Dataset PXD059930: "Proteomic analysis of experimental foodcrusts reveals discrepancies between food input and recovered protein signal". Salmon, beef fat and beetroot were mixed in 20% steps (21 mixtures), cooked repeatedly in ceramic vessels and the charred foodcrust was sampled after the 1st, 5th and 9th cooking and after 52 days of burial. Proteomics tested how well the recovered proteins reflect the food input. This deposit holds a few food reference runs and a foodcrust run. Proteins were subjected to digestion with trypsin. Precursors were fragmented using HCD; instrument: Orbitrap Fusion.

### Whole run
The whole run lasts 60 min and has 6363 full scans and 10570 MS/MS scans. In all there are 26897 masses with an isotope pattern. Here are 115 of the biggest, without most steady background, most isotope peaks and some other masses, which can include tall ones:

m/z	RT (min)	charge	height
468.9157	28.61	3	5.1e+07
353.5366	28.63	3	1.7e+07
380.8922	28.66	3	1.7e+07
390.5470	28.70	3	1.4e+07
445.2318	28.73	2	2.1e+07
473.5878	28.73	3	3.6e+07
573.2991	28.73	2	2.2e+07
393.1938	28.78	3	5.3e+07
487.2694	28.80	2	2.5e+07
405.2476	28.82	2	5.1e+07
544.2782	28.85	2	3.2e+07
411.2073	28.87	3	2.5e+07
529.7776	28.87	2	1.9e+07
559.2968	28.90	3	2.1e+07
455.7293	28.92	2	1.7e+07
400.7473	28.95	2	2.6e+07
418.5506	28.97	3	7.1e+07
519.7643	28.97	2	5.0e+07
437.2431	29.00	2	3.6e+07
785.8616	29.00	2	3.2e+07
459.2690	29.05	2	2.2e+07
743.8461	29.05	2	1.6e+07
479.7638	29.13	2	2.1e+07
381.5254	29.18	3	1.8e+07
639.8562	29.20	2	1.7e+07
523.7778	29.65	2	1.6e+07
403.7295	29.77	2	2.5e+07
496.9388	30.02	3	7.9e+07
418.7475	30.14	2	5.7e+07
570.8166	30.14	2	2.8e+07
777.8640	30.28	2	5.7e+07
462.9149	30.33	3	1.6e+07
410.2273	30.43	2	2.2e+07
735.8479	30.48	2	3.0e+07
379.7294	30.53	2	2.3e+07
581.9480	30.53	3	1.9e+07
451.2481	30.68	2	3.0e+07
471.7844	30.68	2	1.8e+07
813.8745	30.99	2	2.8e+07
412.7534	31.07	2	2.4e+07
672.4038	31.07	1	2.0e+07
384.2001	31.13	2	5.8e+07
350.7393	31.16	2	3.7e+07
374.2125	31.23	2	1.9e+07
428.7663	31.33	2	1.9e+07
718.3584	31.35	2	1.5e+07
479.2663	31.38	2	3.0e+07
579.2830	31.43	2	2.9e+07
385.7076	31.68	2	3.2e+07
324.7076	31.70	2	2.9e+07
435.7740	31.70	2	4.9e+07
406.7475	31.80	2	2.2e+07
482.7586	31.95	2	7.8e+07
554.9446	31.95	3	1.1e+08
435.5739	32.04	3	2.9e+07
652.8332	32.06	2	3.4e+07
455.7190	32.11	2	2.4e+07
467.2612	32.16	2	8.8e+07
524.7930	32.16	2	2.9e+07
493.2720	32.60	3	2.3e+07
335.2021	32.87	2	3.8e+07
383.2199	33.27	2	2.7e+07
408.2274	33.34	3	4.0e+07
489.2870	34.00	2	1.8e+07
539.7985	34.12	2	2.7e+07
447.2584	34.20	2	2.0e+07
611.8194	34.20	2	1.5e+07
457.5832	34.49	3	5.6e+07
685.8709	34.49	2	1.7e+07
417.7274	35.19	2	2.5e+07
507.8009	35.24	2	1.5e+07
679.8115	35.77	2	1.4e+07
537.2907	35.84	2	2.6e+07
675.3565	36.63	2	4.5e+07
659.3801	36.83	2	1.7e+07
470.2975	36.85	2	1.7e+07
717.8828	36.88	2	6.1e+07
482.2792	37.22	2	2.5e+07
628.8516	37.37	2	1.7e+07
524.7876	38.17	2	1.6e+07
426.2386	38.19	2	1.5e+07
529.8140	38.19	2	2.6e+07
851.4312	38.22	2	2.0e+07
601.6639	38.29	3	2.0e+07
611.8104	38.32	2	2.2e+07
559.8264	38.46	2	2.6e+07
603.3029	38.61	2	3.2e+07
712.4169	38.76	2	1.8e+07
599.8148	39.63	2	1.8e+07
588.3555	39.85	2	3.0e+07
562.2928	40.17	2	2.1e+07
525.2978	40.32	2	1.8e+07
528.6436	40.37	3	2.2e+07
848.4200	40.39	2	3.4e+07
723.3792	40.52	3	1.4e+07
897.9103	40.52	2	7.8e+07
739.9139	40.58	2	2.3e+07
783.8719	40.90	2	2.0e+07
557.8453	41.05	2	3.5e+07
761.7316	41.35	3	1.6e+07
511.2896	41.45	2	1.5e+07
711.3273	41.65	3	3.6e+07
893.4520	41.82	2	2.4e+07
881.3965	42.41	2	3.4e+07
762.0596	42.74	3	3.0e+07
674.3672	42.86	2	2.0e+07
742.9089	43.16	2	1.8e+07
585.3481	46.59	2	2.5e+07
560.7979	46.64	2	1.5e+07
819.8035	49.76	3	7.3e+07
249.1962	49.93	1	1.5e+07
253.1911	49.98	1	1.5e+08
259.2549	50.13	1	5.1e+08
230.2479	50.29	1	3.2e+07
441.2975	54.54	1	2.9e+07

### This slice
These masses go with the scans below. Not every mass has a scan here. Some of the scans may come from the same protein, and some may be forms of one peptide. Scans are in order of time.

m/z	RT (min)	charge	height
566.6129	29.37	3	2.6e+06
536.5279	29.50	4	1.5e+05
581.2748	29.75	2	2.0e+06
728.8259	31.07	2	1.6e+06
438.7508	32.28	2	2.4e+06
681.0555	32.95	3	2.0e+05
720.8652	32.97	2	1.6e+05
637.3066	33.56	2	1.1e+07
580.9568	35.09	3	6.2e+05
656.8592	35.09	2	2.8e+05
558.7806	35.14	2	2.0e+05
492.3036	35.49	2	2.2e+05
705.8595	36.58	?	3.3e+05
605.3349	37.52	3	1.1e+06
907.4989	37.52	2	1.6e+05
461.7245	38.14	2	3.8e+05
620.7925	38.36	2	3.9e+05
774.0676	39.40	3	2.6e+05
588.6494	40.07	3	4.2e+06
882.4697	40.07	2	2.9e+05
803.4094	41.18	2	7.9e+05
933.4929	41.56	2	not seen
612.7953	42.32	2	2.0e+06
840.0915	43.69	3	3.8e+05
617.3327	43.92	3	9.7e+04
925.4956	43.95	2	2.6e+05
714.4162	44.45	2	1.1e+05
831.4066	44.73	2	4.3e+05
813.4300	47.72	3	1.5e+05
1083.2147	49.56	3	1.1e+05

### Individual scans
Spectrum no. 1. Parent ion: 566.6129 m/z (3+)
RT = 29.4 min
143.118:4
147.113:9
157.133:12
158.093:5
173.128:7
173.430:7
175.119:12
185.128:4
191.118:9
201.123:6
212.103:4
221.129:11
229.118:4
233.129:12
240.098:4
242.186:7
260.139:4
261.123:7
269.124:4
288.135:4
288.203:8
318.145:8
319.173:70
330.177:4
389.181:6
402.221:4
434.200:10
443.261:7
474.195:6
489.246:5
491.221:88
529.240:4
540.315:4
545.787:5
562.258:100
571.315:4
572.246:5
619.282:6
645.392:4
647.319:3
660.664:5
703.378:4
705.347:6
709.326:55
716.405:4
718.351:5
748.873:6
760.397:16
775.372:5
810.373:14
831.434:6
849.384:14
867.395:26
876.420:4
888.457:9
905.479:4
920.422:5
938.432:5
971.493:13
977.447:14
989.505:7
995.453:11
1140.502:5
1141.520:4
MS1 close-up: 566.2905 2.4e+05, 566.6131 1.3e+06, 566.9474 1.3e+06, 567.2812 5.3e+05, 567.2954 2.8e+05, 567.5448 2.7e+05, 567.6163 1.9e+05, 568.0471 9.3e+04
Best candidate: IKGGSPYGAGTFAGDGSR
Assignment confidence: very high
Peak annotations: 158.093 -> y1-NH3, 175.119 -> y1, 233.129 -> int PY-CO, 242.186 -> b2, 261.123 -> int PY, 318.145 -> int PYG, 319.173 -> y3, 330.177 -> int KGGS, 389.181 -> int PYGA, 434.200 -> y4, 443.261 -> b5, 474.195 -> y5-NH3, 491.221 -> y5, 540.315 -> b6, 562.258 -> y6, 619.282 -> y13-H2O++, 703.378 -> b7, 709.326 -> y7, 760.397 -> b8, 810.373 -> y8, 831.434 -> b9, 849.384 -> y9-H2O, 867.395 -> y9, 888.457 -> b10, 920.422 -> y10-H2O, 938.432 -> y10, 971.493 -> b11-H2O, 977.447 -> y11-H2O, 989.505 -> b11, 995.453 -> y11, 1140.502 -> y12-H2O

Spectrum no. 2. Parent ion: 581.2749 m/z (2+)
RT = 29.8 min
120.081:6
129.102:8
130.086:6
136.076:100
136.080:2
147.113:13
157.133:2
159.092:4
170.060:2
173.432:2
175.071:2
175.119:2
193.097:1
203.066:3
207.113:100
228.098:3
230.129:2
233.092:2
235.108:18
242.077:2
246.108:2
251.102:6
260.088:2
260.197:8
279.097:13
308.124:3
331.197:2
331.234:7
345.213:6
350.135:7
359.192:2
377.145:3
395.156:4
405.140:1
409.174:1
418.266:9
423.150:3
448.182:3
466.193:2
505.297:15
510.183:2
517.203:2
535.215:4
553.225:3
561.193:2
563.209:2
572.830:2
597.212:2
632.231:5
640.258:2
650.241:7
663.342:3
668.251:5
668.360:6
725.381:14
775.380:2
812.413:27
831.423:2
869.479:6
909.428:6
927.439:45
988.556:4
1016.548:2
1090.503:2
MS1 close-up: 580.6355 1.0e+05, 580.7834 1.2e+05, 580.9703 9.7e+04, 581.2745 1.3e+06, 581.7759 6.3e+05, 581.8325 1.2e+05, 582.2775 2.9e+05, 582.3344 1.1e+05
Best candidate: AYDSGYSSAIK
Assignment confidence: very high
Peak annotations: 129.102 -> y1-H2O, 130.086 -> y1-NH3, 136.076 -> Y immonium, 147.113 -> y1, 175.071 -> int SS, 203.066 -> int DS, 207.113 -> a2, 228.098 -> int SSA-H2O, 233.092 -> int YS-H2O, 235.108 -> b2, 242.077 -> int DSG-H2O, 246.108 -> int SSA, 251.102 -> int YS, 260.088 -> int DSG, 260.197 -> y2, 279.097 -> int YD, 308.124 -> int SGY, 331.234 -> y3, 350.135 -> b3, 359.192 -> int SSAI, 395.156 -> int SGYS, 409.174 -> int YSSA, 418.266 -> y4, 423.150 -> int YDSG, 505.297 -> y5, 668.360 -> y6, 725.381 -> y7, 812.413 -> y8, 909.428 -> y9-H2O, 927.439 -> y9, 1090.503 -> y10

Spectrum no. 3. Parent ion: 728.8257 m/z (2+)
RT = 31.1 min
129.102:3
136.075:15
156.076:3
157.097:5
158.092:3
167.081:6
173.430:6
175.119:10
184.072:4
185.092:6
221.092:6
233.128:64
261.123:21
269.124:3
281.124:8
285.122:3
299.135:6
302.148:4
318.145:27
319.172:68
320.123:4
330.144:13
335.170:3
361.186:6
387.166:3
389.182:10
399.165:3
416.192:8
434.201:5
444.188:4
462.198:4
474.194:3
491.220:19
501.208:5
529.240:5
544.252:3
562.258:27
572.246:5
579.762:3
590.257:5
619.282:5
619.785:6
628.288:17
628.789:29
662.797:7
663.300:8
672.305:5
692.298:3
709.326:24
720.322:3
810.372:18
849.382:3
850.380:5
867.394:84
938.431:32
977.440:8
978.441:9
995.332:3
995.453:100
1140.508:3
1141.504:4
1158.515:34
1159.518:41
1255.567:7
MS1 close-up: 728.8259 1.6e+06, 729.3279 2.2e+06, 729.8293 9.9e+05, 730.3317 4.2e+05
Against scan 1, the neutral mass is about 241.18 Da lighter. Shared peaks include scan 1's y4, y5, y6, y7, y8, y9, y10 and y11. Shifted by that mass: scan 1's b6 to 299.135 (b4 here), b7 to 462.198 (b5 here), b9 to 590.257 (b7 here).
Best candidate: GGSPYGAGTFAGDGSR
Assignment confidence: very high
Peak annotations: 136.075 -> Y immonium, 157.097 -> int SP-CO, 158.092 -> y1-NH3, 167.081 -> int SP-H2O, 175.119 -> y1, 184.072 -> b3-H2O, 185.092 -> int SP, 221.092 -> int YG, 233.128 -> int PY-CO, 261.123 -> int PY, 281.124 -> b4-H2O, 299.135 -> b4, 302.148 -> y3-NH3, 318.145 -> int PYG, 319.172 -> y3, 389.182 -> int PYGA, 416.192 -> y4-H2O, 434.201 -> y4, 444.188 -> b5-H2O, 462.198 -> b5, 474.194 -> y5-NH3, 491.220 -> y5, 501.208 -> b6-H2O, 544.252 -> y6-H2O, 562.258 -> y6, 572.246 -> b7-H2O, 579.762 -> y12++, 590.257 -> b7, 619.282 -> y13-H2O++, 619.785 -> y13-H2O++ M+1, 628.288 -> y13++, 662.797 -> y14-H2O++, 663.300 -> y14-H2O++ M+1, 692.298 -> y7-NH3, 709.326 -> y7, 810.372 -> y8, 849.382 -> y9-H2O, 867.394 -> y9, 938.431 -> y10, 977.440 -> y11-H2O, 978.441 -> y11-H2O M+1, 995.453 -> y11, 1140.508 -> y12-H2O, 1141.504 -> y12-H2O M+1, 1158.515 -> y12, 1159.518 -> y12 M+1, 1255.567 -> y13

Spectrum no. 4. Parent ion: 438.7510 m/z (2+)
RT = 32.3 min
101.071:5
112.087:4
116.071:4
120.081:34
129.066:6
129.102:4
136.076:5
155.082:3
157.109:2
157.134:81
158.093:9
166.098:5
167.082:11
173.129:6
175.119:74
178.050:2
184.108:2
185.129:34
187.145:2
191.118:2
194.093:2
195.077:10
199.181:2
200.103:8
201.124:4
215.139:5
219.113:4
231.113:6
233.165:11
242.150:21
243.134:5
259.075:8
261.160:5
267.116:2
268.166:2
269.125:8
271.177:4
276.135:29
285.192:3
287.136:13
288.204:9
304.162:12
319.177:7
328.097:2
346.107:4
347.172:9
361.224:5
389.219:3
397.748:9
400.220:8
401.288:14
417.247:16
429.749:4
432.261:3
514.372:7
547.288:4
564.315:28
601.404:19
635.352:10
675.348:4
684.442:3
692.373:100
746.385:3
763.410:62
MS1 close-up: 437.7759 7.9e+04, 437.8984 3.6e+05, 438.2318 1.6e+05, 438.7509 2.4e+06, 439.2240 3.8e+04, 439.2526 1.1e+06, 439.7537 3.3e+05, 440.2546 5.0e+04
Best candidate: LQAFIER
Assignment confidence: very low
Next best: LQAFLER [very low]; IQAFLER [very low]; ALAGFIER [very low]
Peak annotations (top candidate): 101.071 -> Q immonium, 112.087 -> R-NH3 immonium, 120.081 -> F immonium, 157.109 -> y1-H2O, 158.093 -> y1-NH3, 175.119 -> y1, 242.150 -> b2, 285.192 -> a3, 287.136 -> y2-NH3, 304.162 -> y2, 347.172 -> int QAF, 400.220 -> y3-NH3, 417.247 -> y3, 429.749 -> prec-H2O++, 547.288 -> y4-NH3, 564.315 -> y4, 635.352 -> y5, 746.385 -> y6-NH3, 763.410 -> y6

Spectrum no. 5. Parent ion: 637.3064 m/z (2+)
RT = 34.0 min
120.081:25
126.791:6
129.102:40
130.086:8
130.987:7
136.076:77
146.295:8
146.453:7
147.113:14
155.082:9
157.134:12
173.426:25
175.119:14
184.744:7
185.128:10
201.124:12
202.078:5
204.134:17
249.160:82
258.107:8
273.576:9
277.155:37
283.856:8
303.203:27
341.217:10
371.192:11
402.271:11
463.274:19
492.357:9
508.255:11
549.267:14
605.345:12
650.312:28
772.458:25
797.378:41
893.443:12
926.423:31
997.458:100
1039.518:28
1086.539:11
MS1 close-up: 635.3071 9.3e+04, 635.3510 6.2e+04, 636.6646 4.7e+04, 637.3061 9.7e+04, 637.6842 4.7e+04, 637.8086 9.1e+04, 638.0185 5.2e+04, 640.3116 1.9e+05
Best candidate: no confident match

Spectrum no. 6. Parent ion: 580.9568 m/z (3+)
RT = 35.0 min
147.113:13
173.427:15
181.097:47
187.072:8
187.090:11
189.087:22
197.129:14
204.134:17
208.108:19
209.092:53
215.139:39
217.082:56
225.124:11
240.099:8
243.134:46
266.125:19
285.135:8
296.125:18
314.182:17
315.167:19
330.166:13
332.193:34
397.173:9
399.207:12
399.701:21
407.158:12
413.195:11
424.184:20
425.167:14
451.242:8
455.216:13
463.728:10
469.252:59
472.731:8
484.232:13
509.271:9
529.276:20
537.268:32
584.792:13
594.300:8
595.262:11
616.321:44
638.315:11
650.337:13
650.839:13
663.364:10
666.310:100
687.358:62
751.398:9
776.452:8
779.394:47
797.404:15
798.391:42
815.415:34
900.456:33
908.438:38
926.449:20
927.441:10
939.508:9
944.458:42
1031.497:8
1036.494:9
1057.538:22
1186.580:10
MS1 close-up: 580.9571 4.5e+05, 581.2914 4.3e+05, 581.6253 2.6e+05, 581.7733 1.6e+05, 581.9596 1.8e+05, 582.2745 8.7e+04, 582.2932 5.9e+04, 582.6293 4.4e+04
Best candidate: QPSELELEQAFHQGK
Assignment confidence: very high
Peak annotations: 147.113 -> y1, 189.087 -> int SE-CO, 204.134 -> y2, 208.108 -> b2-H2O, 209.092 -> b2-NH3, 215.139 -> int EL-CO, 217.082 -> int SE, 225.124 -> int EL-H2O, 243.134 -> int EL, 266.125 -> int HQ, 285.135 -> int FH, 296.125 -> b3-NH3, 314.182 -> y3-H2O, 315.167 -> y3-NH3, 330.166 -> int SEL, 332.193 -> y3, 399.701 -> y7-NH3++, 413.195 -> int FHQ, 424.184 -> b4-H2O, 425.167 -> b4-NH3, 451.242 -> y4-H2O, 463.728 -> y8-H2O++, 469.252 -> y4, 472.731 -> y8++, 484.232 -> int QAFH, 529.276 -> y9++, 537.268 -> b5-H2O, 584.792 -> y10-H2O++, 616.321 -> y5, 650.337 -> y11++, 650.839 -> y11++ M+1, 666.310 -> b6-H2O, 687.358 -> y6, 779.394 -> b7-H2O, 797.404 -> b7, 798.391 -> y7-NH3, 815.415 -> y7, 908.438 -> b8-H2O, 926.449 -> b8, 927.441 -> y8-NH3, 944.458 -> y8, 1036.494 -> b9-H2O, 1057.538 -> y9, 1186.580 -> y10

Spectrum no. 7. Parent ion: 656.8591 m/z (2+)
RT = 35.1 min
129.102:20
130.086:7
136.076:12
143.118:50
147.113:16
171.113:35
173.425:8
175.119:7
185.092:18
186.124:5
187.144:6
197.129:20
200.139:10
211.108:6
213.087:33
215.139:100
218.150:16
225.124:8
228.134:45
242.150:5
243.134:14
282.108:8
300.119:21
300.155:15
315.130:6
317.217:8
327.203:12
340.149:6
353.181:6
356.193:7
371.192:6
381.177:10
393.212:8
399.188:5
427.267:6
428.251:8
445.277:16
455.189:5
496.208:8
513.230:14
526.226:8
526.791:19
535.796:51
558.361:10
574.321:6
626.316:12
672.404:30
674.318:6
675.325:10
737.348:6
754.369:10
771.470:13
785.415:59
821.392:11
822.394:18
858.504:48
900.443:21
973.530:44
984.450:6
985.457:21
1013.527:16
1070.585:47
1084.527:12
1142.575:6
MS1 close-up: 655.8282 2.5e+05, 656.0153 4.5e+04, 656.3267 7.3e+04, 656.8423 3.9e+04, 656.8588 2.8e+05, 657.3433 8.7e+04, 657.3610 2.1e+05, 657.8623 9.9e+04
Best candidate: EIPDSVNIQVAK
Assignment confidence: very high
Peak annotations: 129.102 -> y1-H2O, 130.086 -> y1-NH3, 143.118 -> int VA-CO, 147.113 -> y1, 171.113 -> int VA, 185.092 -> int PD-CO, 200.139 -> y2-H2O, 213.087 -> int PD, 215.139 -> a2, 218.150 -> y2, 225.124 -> b2-H2O, 242.150 -> int IQ, 243.134 -> b2, 282.108 -> int PDS-H2O, 300.119 -> int PDS, 317.217 -> y3, 356.193 -> int NIQ, 399.188 -> int PDSV, 427.267 -> y4-H2O, 428.251 -> y4-NH3, 445.277 -> y4, 513.230 -> int PDSVN, 526.791 -> y10-H2O++, 535.796 -> y10++, 558.361 -> y5, 626.316 -> int PDSVNI, 672.404 -> y6, 737.348 -> b7-H2O, 771.470 -> y7, 858.504 -> y8, 973.530 -> y9, 1070.585 -> y10
Probably co-isolated: INVYFNEAAGGR, 2+, precursor 655.83. Ions: 175.119 -> y1, 228.134 -> b2, 327.203 -> b3, 674.318 -> y7, 821.392 -> y8, 984.450 -> y9

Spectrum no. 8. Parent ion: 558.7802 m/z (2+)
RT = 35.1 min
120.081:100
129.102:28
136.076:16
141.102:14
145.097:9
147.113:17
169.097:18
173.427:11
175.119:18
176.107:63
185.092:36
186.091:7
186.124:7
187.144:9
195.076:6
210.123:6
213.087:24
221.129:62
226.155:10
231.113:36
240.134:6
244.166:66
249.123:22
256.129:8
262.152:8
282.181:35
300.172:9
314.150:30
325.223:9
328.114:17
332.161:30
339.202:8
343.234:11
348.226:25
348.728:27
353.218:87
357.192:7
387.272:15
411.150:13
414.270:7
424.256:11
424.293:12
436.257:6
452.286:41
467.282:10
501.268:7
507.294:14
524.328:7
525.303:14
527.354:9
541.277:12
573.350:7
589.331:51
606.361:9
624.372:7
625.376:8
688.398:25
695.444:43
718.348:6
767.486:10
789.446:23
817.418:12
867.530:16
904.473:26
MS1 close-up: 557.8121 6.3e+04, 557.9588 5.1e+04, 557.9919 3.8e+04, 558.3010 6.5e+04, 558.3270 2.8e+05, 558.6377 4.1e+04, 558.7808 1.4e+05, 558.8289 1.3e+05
Best candidate: DPDTVSDLVR
Assignment confidence: very high
Peak annotations: 175.119 -> y1, 185.092 -> a2, 195.076 -> b2-H2O, 213.087 -> b2, 328.114 -> b3, 387.272 -> y3, 411.150 -> b4-H2O, 501.268 -> y9++, 589.331 -> y5, 688.398 -> y6, 789.446 -> y7, 904.473 -> y8

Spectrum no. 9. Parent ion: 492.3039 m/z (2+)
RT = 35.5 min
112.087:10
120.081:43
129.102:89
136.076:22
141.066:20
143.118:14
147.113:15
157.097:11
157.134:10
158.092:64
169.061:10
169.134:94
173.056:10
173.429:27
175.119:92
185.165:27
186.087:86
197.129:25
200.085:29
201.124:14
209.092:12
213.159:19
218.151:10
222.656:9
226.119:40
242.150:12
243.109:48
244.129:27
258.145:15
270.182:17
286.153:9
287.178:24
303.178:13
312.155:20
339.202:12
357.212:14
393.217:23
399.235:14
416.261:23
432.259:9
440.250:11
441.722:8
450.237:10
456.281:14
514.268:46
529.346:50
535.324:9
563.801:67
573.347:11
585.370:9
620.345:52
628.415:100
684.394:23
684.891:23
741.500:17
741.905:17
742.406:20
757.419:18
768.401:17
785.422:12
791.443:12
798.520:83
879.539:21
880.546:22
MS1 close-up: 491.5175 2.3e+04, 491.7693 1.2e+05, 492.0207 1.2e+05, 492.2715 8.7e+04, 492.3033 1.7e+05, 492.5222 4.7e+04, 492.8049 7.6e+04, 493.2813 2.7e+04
Best candidate: NAGIVLLQR
Assignment confidence: very high
Peak annotations: 112.087 -> R-NH3 immonium, 158.092 -> a2, 169.061 -> b2-NH3, 175.119 -> y1, 186.087 -> b2, 242.150 -> int AGI, 243.109 -> b3, 270.182 -> int GIV, 286.153 -> y2-NH3, 303.178 -> y2, 399.235 -> y3-NH3, 416.261 -> y3, 529.346 -> y4, 628.415 -> y5, 741.500 -> y6, 798.520 -> y7

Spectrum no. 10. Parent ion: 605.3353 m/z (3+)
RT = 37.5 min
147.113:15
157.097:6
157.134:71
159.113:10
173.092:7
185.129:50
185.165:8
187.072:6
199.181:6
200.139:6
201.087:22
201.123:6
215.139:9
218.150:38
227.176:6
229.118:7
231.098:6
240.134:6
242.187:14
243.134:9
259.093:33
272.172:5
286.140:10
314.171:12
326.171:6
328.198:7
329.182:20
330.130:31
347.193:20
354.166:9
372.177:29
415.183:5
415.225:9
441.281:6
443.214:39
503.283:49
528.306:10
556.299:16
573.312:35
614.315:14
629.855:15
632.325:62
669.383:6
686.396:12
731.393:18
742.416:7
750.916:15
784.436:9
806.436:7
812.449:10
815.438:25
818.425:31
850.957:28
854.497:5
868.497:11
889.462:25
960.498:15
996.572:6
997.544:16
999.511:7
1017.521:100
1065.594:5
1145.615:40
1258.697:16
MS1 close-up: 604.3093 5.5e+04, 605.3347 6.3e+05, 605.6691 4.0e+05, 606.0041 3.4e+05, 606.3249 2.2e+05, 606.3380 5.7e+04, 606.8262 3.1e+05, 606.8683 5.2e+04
Best candidate: LAEEILKGAASVEGVEAK
Assignment confidence: very high
Peak annotations: 147.113 -> y1, 157.097 -> int GV, 157.134 -> a2, 173.092 -> int AE-CO, 185.129 -> b2, 187.072 -> int EG, 199.181 -> int IL-CO, 200.139 -> y2-H2O, 201.087 -> int AE, 201.123 -> y2-NH3, 215.139 -> int EI-CO, 218.150 -> y2, 227.176 -> int IL, 229.118 -> int VE, 231.098 -> int EE-CO, 242.187 -> int LK, 243.134 -> int EI, 259.093 -> int EE, 286.140 -> int VEG, 314.171 -> b3, 328.198 -> int KGAA, 329.182 -> y3-H2O, 330.130 -> int AEE, 347.193 -> y3, 354.166 -> int EEI-H2O, 372.177 -> int EEI, 415.183 -> int EGVE, 443.214 -> b4, 503.283 -> y5, 528.306 -> a5, 556.299 -> b5, 573.312 -> y12++, 614.315 -> y6-H2O, 629.855 -> y13++, 632.325 -> y6, 669.383 -> b6, 686.396 -> y14++, 731.393 -> y7, 750.916 -> y15++, 806.436 -> y16-H2O++, 815.438 -> y16++, 818.425 -> y8, 850.957 -> y17++, 854.497 -> b8, 889.462 -> y9, 960.498 -> y10, 996.572 -> b10, 999.511 -> y11-H2O, 1017.521 -> y11, 1065.594 -> b11-H2O, 1145.615 -> y12, 1258.697 -> y13

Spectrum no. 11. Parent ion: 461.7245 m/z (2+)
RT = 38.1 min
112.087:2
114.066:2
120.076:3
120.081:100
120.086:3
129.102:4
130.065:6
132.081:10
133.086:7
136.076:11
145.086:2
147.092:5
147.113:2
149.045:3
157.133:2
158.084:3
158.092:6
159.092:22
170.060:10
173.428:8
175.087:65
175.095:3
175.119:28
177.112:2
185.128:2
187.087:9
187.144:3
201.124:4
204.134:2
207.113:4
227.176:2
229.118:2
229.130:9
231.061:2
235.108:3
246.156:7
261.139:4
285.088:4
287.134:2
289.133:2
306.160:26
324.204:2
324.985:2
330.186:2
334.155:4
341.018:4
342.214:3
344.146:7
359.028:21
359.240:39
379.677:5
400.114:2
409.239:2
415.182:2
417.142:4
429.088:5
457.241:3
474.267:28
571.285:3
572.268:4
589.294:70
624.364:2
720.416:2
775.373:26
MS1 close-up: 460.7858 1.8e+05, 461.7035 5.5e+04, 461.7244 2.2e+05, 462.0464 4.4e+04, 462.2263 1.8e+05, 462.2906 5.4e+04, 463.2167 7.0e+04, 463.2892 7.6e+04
Best candidate: FWDDLAR
Assignment confidence: very high
Peak annotations: 112.087 -> R-NH3 immonium, 120.081 -> F immonium, 157.133 -> int LA-CO, 158.092 -> y1-NH3, 159.092 -> W immonium, 175.119 -> y1, 185.128 -> int LA, 201.124 -> int DL-CO, 229.118 -> int DL, 229.130 -> y2-NH3, 231.061 -> int DD, 246.156 -> y2, 306.160 -> a2, 334.155 -> b2, 342.214 -> y3-NH3, 344.146 -> int DDL, 359.240 -> y3, 379.677 -> y6-NH3++, 415.182 -> int DDLA, 417.142 -> int WDD, 457.241 -> y4-NH3, 474.267 -> y4, 571.285 -> y5-H2O, 572.268 -> y5-NH3, 589.294 -> y5, 775.373 -> y6

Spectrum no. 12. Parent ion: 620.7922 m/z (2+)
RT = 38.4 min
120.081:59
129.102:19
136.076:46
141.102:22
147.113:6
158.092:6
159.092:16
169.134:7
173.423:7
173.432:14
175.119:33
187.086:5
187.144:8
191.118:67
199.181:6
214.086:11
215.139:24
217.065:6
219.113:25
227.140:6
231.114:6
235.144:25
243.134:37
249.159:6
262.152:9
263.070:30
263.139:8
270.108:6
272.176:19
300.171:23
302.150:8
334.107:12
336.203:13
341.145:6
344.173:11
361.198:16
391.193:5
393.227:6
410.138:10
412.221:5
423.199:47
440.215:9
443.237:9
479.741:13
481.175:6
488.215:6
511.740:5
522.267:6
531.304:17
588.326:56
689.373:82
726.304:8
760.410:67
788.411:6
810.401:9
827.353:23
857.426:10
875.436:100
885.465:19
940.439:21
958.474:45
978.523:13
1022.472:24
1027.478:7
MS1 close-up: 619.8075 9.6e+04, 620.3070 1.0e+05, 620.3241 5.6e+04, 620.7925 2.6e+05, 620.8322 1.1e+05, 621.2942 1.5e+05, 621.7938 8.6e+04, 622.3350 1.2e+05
Best candidate: AFM(+15.99)DATGGLWR
Assignment confidence: very high
Peak annotations: 120.081 -> F immonium, 158.092 -> y1-NH3, 159.092 -> W immonium, 175.119 -> y1, 191.118 -> a2, 219.113 -> b2, 263.070 -> int M(+15.99)D, 272.176 -> int LW-CO, 300.171 -> int LW, 302.150 -> b3-CH4SO, 334.107 -> int M(+15.99)DA, 344.173 -> y2-NH3, 361.198 -> y2, 410.138 -> int FM(+15.99)D, 479.741 -> y9-CH4SO++, 481.175 -> b4, 488.215 -> b5-CH4SO, 511.740 -> y9++, 531.304 -> y4, 588.326 -> y5, 689.373 -> y6, 760.410 -> y7, 857.426 -> y8-H2O, 875.436 -> y8, 958.474 -> y9-CH4SO, 1022.472 -> y9

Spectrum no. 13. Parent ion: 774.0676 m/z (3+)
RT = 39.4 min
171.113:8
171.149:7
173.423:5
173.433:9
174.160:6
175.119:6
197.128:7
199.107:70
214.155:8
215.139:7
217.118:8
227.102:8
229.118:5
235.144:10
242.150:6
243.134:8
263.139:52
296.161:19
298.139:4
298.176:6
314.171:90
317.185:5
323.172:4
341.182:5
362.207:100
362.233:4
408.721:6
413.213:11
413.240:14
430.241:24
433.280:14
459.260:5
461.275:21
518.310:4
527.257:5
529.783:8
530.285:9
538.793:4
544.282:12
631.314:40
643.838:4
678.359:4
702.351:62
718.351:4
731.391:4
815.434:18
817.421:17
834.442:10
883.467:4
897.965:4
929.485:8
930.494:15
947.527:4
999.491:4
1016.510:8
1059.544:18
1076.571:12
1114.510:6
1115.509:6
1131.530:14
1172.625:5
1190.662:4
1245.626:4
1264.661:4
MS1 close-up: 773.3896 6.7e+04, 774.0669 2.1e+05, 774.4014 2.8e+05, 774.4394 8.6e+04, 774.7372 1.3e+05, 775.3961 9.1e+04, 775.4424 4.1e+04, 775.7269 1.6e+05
Best candidate: QILAHN(+0.98)GVLEIDSNLASNPGTR
Assignment confidence: high
Peak annotations: 175.119 -> y1, 214.155 -> a2, 242.150 -> b2, 408.721 -> b8-H2O++, 413.213 -> y4-NH3, 430.241 -> y4, 527.257 -> y5-NH3, 529.783 -> b10-H2O++, 530.285 -> b10-H2O++ M+1, 538.793 -> b10++, 544.282 -> y5, 631.314 -> y6, 643.838 -> b12-H2O++, 678.359 -> b6, 702.351 -> y7, 718.351 -> b7-NH3, 815.434 -> y8, 817.421 -> b8-NH3, 834.442 -> b8, 929.485 -> y9, 930.494 -> b9-NH3, 947.527 -> b9, 999.491 -> y10-NH3, 1016.510 -> y10, 1059.544 -> b10-NH3, 1076.571 -> b10, 1114.510 -> y11-NH3, 1115.509 -> y11-NH3 M+1, 1131.530 -> y11, 1172.625 -> b11-NH3

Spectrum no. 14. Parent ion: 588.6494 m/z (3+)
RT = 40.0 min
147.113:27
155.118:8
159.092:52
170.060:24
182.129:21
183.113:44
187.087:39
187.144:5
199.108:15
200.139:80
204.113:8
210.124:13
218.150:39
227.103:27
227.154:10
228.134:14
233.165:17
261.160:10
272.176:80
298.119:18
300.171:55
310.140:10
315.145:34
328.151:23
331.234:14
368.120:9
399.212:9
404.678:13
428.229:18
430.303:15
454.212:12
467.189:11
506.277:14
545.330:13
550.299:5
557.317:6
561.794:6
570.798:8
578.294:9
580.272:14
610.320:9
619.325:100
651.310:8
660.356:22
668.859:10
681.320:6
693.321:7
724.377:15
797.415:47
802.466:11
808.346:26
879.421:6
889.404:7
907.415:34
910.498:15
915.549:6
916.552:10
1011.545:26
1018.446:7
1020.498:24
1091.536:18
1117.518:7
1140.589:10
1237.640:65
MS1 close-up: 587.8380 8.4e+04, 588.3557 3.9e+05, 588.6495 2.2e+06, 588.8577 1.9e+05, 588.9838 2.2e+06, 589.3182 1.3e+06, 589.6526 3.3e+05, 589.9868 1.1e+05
Best candidate: LWQVPETLHDDVLAK
Assignment confidence: very high
Peak annotations: 147.113 -> y1, 159.092 -> W immonium, 199.108 -> int PE-CO, 200.139 -> y2-H2O, 218.150 -> y2, 227.103 -> int PE, 228.134 -> int QV, 272.176 -> a2, 300.171 -> b2, 310.140 -> int PET-H2O, 315.145 -> int WQ, 328.151 -> int PET, 331.234 -> y3, 368.120 -> int HDD, 399.212 -> y7++, 428.229 -> b3, 430.303 -> y4, 467.189 -> int HDDV, 506.277 -> y9++, 545.330 -> y5, 561.794 -> y10-H2O++, 570.798 -> y10++, 578.294 -> int PETLH, 619.325 -> y11++, 660.356 -> y6, 668.859 -> y12++, 693.321 -> int PETLHD, 724.377 -> y13-NH3++, 797.415 -> y7, 910.498 -> y8, 1011.545 -> y9, 1140.589 -> y10, 1237.640 -> y11

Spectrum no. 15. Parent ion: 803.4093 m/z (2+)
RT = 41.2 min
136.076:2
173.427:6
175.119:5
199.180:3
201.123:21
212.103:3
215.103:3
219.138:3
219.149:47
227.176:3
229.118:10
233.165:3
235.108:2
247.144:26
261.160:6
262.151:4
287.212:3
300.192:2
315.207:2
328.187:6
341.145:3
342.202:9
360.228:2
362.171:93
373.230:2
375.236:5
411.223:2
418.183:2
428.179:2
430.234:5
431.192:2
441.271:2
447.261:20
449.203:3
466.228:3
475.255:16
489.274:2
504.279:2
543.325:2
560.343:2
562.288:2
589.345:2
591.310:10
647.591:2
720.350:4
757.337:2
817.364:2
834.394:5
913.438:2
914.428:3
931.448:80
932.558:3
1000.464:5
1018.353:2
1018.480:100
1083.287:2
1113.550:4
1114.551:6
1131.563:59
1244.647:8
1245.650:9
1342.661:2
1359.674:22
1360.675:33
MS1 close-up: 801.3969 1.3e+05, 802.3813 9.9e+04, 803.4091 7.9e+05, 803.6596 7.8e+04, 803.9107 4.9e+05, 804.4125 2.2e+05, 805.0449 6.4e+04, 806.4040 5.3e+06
Best candidate: FVDILSPNESELSR
Assignment confidence: very high
Peak annotations: 175.119 -> y1, 199.180 -> int IL-CO, 201.123 -> int LS, 212.103 -> int PN, 215.103 -> int VD, 219.149 -> a2, 227.176 -> int IL, 229.118 -> int DI, 247.144 -> b2, 262.151 -> y2, 328.187 -> int VDI, 341.145 -> int PNE, 342.202 -> int DIL, 362.171 -> b3, 375.236 -> y3, 428.179 -> int SPNE, 441.271 -> int VDIL, 447.261 -> a4, 466.228 -> y8++, 475.255 -> b4, 504.279 -> y4, 591.310 -> y5, 720.350 -> y6, 817.364 -> y7-NH3, 834.394 -> y7, 913.438 -> y8-H2O, 914.428 -> y8-NH3, 931.448 -> y8, 1000.464 -> y9-H2O, 1018.480 -> y9, 1113.550 -> y10-H2O, 1131.563 -> y10, 1244.647 -> y11, 1245.650 -> y11 M+1, 1359.674 -> y12, 1360.675 -> y12 M+1

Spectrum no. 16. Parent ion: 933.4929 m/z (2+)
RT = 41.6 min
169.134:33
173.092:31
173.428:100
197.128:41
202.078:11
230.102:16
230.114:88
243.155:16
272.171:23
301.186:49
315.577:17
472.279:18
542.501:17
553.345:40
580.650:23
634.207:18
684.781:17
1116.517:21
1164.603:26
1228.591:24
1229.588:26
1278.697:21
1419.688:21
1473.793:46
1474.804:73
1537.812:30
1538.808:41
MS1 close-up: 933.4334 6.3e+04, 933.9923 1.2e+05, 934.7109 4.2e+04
Best candidate: TAGVPVILDAGGM(+15.99)DAPLPR
Assignment confidence: high
Peak annotations: 173.092 -> b2, 230.114 -> b3, 272.171 -> y2, 553.345 -> y5, 1164.603 -> y12-CH4SO, 1228.591 -> y12, 1229.588 -> y12 M+1, 1537.812 -> y15, 1538.808 -> y15 M+1

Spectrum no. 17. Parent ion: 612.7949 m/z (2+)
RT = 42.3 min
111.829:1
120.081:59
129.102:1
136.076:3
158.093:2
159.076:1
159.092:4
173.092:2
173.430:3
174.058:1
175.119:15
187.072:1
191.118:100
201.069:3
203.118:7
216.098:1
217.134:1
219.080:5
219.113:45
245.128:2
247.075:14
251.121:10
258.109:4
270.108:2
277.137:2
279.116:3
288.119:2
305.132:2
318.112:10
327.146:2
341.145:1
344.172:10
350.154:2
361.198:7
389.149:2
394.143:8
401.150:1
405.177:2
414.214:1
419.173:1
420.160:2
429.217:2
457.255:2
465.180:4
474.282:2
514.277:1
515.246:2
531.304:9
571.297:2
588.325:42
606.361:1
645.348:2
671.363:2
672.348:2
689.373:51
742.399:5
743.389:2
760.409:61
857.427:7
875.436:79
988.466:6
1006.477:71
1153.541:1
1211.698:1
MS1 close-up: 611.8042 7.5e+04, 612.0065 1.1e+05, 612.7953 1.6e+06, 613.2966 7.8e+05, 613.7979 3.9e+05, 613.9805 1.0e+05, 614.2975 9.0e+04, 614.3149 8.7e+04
Against scan 12, this peptide measures about 15.99 Da lighter. Shared peaks include scan 12's b2, y1, y2, y4, y5, y6, y7 and y8. Moved by the same mass: that scan's b4 to 465.180, y9 to 1006.477.
Best candidate: AFMDATGGLWR
Assignment confidence: very high
Peak annotations: 120.081 -> F immonium, 158.093 -> y1-NH3, 159.076 -> int TG, 159.092 -> W immonium, 173.092 -> int AT, 175.119 -> y1, 187.072 -> int DA, 191.118 -> a2, 216.098 -> int TGG, 219.080 -> int MD-CO, 219.113 -> b2, 247.075 -> int MD, 251.121 -> int FM-CO, 270.108 -> int DAT-H2O, 279.116 -> int FM, 288.119 -> int DAT, 318.112 -> int MDA, 344.172 -> y2-NH3, 350.154 -> b3, 361.198 -> y2, 394.143 -> int FMD, 414.214 -> int GGLW, 429.217 -> y8-H2O++, 457.255 -> y3-NH3, 465.180 -> b4, 474.282 -> y3, 514.277 -> y4-NH3, 531.304 -> y4, 571.297 -> y5-NH3, 588.325 -> y5, 671.363 -> y6-H2O, 672.348 -> y6-NH3, 689.373 -> y6, 742.399 -> y7-H2O, 743.389 -> y7-NH3, 760.409 -> y7, 857.427 -> y8-H2O, 875.436 -> y8, 988.466 -> y9-H2O, 1006.477 -> y9, 1153.541 -> y10

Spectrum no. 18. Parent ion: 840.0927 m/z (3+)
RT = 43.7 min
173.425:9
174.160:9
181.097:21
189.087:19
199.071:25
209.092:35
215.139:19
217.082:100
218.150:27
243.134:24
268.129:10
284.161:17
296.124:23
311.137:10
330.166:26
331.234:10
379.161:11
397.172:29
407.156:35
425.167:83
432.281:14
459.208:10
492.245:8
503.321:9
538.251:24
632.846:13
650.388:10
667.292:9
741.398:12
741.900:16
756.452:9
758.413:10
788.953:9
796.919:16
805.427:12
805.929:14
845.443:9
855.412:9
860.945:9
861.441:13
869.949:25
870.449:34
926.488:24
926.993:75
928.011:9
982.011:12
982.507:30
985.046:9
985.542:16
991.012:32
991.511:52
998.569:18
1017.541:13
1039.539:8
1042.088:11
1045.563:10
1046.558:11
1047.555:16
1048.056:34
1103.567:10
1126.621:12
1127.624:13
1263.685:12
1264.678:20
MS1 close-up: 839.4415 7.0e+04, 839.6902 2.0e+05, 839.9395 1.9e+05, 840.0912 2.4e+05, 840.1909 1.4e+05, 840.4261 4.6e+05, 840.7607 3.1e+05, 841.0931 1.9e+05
Best candidate: (-17.03)-QPSELELEQAFHQGKYFATIAK
Assignment confidence: very high
Peak annotations: 181.097 -> a2, 189.087 -> int SE-CO, 199.071 -> int SE-H2O, 209.092 -> b2, 215.139 -> int TI, 217.082 -> int SE, 218.150 -> y2, 243.134 -> int EL, 268.129 -> a3, 296.124 -> b3, 311.137 -> int YF, 330.166 -> int SEL, 331.234 -> y3, 397.172 -> a4, 407.156 -> b4-H2O, 425.167 -> b4, 432.281 -> y4, 459.208 -> int SELE, 503.321 -> y5, 538.251 -> b5, 650.388 -> y6, 667.292 -> b6, 741.398 -> y13++, 741.900 -> y13++ M+1, 796.919 -> y14-NH3++, 805.427 -> y14++, 805.929 -> y14++ M+1, 860.945 -> y15-H2O++, 861.441 -> y15-NH3++, 869.949 -> y15++, 870.449 -> y15++ M+1, 926.488 -> y16++, 982.011 -> y17-H2O++, 982.507 -> y17-NH3++, 991.012 -> y17++, 991.511 -> y17++ M+1, 998.569 -> y9, 1047.555 -> y18++, 1048.056 -> y18++ M+1, 1103.567 -> y19-NH3++, 1126.621 -> y10, 1127.624 -> y10 M+1, 1263.685 -> y11

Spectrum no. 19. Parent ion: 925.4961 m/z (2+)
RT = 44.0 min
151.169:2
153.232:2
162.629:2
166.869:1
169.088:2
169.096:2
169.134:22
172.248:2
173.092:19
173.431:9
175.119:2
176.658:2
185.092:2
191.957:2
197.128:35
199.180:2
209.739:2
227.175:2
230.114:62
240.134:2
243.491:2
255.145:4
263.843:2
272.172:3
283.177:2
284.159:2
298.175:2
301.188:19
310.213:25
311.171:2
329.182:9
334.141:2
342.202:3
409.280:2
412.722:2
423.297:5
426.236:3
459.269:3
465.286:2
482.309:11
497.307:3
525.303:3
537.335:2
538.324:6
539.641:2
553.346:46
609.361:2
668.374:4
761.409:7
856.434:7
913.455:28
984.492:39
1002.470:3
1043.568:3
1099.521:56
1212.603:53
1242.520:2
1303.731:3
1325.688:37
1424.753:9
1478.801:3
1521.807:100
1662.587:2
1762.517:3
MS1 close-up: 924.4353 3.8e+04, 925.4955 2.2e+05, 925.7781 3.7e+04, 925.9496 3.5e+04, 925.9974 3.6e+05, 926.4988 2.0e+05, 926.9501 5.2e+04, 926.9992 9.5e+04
Compared with scan 16, this peptide measures about 15.99 Da lighter. Shared peaks include that scan's b2, b3, y2 and y5. Moved by the same mass: scan 16's y12 to 1212.603, y15 to 1521.807.
Best candidate: TAGVPVILDAGGMDAPLPR
Assignment confidence: very high
Peak annotations: 169.096 -> int AP, 169.134 -> int VP-CO, 173.092 -> b2, 175.119 -> y1, 197.128 -> int VP, 199.180 -> int IL-CO, 227.175 -> int IL, 230.114 -> b3, 255.145 -> y2-NH3, 272.172 -> y2, 301.188 -> a4, 310.213 -> int PVI, 311.171 -> b4-H2O, 329.182 -> b4, 342.202 -> int ILD, 409.280 -> int VPVI, 423.297 -> int PVIL, 426.236 -> b5, 465.286 -> y4-NH3, 482.309 -> y4, 497.307 -> a6, 525.303 -> b6, 538.324 -> int PVILD, 553.346 -> y5, 609.361 -> int PVILDA, 668.374 -> y6, 761.409 -> y15++, 856.434 -> y8, 913.455 -> y9, 984.492 -> y10, 1099.521 -> y11, 1212.603 -> y12, 1325.688 -> y13, 1424.753 -> y14, 1521.807 -> y15

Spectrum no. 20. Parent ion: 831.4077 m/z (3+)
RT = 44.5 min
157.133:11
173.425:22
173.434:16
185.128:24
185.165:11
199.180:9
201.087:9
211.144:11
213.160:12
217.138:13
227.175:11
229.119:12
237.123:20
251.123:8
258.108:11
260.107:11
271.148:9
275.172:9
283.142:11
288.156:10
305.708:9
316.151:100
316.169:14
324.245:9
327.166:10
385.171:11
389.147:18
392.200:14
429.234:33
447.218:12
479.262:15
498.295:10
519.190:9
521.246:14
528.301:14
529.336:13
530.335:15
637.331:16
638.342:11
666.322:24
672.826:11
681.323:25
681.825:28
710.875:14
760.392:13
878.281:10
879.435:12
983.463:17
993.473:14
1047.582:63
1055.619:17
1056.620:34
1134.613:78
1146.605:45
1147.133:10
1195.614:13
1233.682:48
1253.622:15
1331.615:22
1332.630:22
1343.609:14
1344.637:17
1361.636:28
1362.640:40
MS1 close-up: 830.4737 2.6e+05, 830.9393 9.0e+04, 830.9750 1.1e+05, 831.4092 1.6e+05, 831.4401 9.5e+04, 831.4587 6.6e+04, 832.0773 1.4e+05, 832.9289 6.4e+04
Best candidate: none found

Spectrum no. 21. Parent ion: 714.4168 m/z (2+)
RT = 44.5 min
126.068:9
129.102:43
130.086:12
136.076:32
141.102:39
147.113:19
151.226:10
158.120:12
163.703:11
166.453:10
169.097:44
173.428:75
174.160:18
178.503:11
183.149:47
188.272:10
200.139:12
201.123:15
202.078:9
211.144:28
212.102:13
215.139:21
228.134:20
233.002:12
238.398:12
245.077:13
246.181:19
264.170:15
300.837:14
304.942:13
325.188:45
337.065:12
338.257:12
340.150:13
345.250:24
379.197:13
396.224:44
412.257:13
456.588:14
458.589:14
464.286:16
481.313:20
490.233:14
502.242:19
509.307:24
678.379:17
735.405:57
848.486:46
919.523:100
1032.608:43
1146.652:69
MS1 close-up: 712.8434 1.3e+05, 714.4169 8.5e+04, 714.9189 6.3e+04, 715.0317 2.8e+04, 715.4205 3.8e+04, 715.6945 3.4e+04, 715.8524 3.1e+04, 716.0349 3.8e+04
Best candidate: APINLALGGFEVVK
Assignment confidence: very high
Peak annotations: 129.102 -> y1-H2O, 130.086 -> y1-NH3, 141.102 -> a2, 147.113 -> y1, 169.097 -> b2, 183.149 -> int PI-CO, 200.139 -> int IN-CO, 211.144 -> int PI, 228.134 -> int IN, 246.181 -> y2, 264.170 -> b3-H2O, 325.188 -> int PIN, 345.250 -> y3, 379.197 -> b4-NH3, 396.224 -> b4, 412.257 -> int INLA, 481.313 -> a5, 509.307 -> b5, 678.379 -> y6, 735.405 -> y7, 848.486 -> y8, 919.523 -> y9, 1032.608 -> y10, 1146.652 -> y11

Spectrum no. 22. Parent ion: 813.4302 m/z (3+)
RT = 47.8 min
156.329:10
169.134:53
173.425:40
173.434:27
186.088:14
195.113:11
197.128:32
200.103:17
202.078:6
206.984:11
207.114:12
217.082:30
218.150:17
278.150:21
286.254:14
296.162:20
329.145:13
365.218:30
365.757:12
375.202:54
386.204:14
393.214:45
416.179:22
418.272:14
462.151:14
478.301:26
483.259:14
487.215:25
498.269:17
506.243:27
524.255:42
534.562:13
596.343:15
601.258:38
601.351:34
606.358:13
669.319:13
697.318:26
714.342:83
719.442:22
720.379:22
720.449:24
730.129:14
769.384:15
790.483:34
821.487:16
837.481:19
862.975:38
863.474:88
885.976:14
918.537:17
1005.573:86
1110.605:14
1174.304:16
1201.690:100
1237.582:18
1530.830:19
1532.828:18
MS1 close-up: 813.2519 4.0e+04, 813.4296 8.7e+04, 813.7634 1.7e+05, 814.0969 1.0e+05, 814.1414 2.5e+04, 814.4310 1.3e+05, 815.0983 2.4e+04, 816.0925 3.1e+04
Best candidate: SEAQANIPPPTMPVSQAIQLFAK
Assignment confidence: very high
Peak annotations: 169.134 -> int PV-CO, 186.088 -> int AN, 195.113 -> int PP, 197.128 -> int PV, 200.103 -> int AQ, 217.082 -> b2, 218.150 -> y2, 278.150 -> int PPT-H2O, 296.162 -> int PPT, 329.145 -> int EAQ, 365.218 -> y3, 386.204 -> int VSQA, 393.214 -> int PPPT, 416.179 -> b4, 478.301 -> y4, 483.259 -> int PVSQA, 487.215 -> b5, 524.255 -> int PPPTM, 596.343 -> int PVSQAI, 601.258 -> b6, 601.351 -> y11++, 606.358 -> y5, 697.318 -> b7-NH3, 714.342 -> b7, 719.442 -> y6, 790.483 -> y7, 862.975 -> y16++, 918.537 -> y8, 1005.573 -> y9, 1201.690 -> y11, 1237.582 -> b12, 1530.830 -> y14

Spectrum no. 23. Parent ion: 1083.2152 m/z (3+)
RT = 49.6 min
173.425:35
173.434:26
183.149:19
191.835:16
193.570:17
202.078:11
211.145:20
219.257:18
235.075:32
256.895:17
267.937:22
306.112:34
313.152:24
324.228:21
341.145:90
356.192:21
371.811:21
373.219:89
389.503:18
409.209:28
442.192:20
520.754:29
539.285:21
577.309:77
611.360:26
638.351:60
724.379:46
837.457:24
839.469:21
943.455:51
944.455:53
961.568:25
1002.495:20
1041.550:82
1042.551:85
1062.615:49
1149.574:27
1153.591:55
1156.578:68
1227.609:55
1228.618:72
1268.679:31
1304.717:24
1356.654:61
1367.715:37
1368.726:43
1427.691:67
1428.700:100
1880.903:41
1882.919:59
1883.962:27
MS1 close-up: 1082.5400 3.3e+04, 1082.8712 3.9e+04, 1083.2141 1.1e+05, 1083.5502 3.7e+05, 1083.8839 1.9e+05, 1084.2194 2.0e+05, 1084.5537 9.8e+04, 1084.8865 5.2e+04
Best candidate: M(+15.99)SAPPKTDVPIITPNELAEADGFLFGFPTR
Assignment confidence: very high
Peak annotations: 183.149 -> int PI-CO, 211.145 -> int PI, 235.075 -> b2, 306.112 -> b3, 313.152 -> int TPN, 324.228 -> int PII, 341.145 -> int PNE, 356.192 -> y3-NH3, 373.219 -> y3, 442.192 -> int TPNE, 520.754 -> b10++, 539.285 -> int PPKTD, 577.309 -> y5, 638.351 -> int PPKTDV, 724.379 -> y6, 837.457 -> y7, 943.455 -> b9, 944.455 -> b9 M+1, 1002.495 -> b19-NH3++, 1041.550 -> y9, 1042.551 -> y9 M+1, 1153.591 -> b11, 1156.578 -> y10, 1227.609 -> y11, 1228.618 -> y11 M+1, 1356.654 -> y12, 1367.715 -> b13, 1368.726 -> b13 M+1, 1427.691 -> y13, 1428.700 -> y13 M+1, 1880.903 -> y17

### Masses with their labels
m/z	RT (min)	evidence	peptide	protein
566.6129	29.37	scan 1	IKGGSPYGAGTFAGDGSR	NAD(P)H dehydrogenase (quinone) (A0A0J8B5T5)
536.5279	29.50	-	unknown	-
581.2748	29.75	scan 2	AYDSGYSSAIK	SE2
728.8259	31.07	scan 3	GGSPYGAGTFAGDGSR	NAD(P)H dehydrogenase (quinone) (A0A0J8B5T5)
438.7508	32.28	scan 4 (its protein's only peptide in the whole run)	LQAFIER (I or L uncertain)	PRP1 (or a close relative) (rests on one peptide)
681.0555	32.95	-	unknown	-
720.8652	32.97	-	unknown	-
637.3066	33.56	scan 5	unknown	-
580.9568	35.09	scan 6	QPSELELEQAFHQGK	NAD(P)H dehydrogenase (quinone) (A0A0J8B5T5)
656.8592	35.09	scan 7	EIPDSVNIQVAK	Ribokinase (A0A0J8BB86)
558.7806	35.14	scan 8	DPDTVSDLVR	cprx1
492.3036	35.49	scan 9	NAGIVLLQR	Ribokinase (A0A0J8BB86)
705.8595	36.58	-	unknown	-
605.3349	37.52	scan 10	LAEEILKGAASVEGVEAK	NAD(P)H dehydrogenase (quinone) (A0A0J8B5T5)
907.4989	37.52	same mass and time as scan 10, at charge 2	LAEEILKGAASVEGVEAK	NAD(P)H dehydrogenase (quinone) (A0A0J8B5T5)
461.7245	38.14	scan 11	FWDDLAR	SE2
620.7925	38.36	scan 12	AFM(+15.99)DATGGLWR	NAD(P)H dehydrogenase (quinone) (A0A0J8B5T5)
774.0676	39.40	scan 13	QILAHN(+0.98)GVLEIDSNLASNPGTR	cprx1
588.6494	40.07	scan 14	LWQVPETLHDDVLAK	NAD(P)H dehydrogenase (quinone) (A0A0J8B5T5)
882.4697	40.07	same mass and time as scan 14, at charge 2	LWQVPETLHDDVLAK	NAD(P)H dehydrogenase (quinone) (A0A0J8B5T5)
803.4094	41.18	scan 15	FVDILSPNESELSR	Ribokinase (A0A0J8BB86)
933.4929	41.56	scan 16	TAGVPVILDAGGM(+15.99)DAPLPR	Ribokinase (A0A0J8BB86)
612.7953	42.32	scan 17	AFMDATGGLWR	NAD(P)H dehydrogenase (quinone) (A0A0J8B5T5)
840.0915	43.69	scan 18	(-17.03)-QPSELELEQAFHQGKYFATIAK	NAD(P)H dehydrogenase (quinone) (A0A0J8B5T5)
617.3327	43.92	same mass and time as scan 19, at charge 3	TAGVPVILDAGGMDAPLPR	Ribokinase (A0A0J8BB86)
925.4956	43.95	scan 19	TAGVPVILDAGGMDAPLPR	Ribokinase (A0A0J8BB86)
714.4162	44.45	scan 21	APINLALGGFEVVK	cprx1
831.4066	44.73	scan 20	unknown	-
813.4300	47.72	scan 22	SEAQANIPPPTMPVSQAIQLFAK	cprx1
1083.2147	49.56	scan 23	M(+15.99)SAPPKTDVPIITPNELAEADGFLFGFPTR	NAD(P)H dehydrogenase (quinone) (A0A0J8B5T5)

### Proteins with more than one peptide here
- Scans 1, 3, 6, 10, 12, 14, 17, 18 and 23: 8 peptides of NAD(P)H dehydrogenase (quinone) (BVRB_8g201590, A0A0J8B5T5). These scans cover residues 8-70, 80-90 and 147-186 of its 192 residues.
- Scans 2 and 11: 2 peptides of Acidic endochitinase SE2 (SE2, P36910). These scans cover residues 157-163 and 280-290 of its 293 residues.
- Scans 7, 9, 15, 16 and 19: 4 peptides of Ribokinase (BVRB_4g095330, A0A0J8BB86). These scans cover residues 202-222, 226-244 and 249-262 of its 379 residues.
- Scans 8, 13, 21 and 22: 4 peptides of Peroxidase (cprx1, Q1H8N1). These scans cover residues 56-65, 91-104, 155-177 and 260-281 of its 326 residues.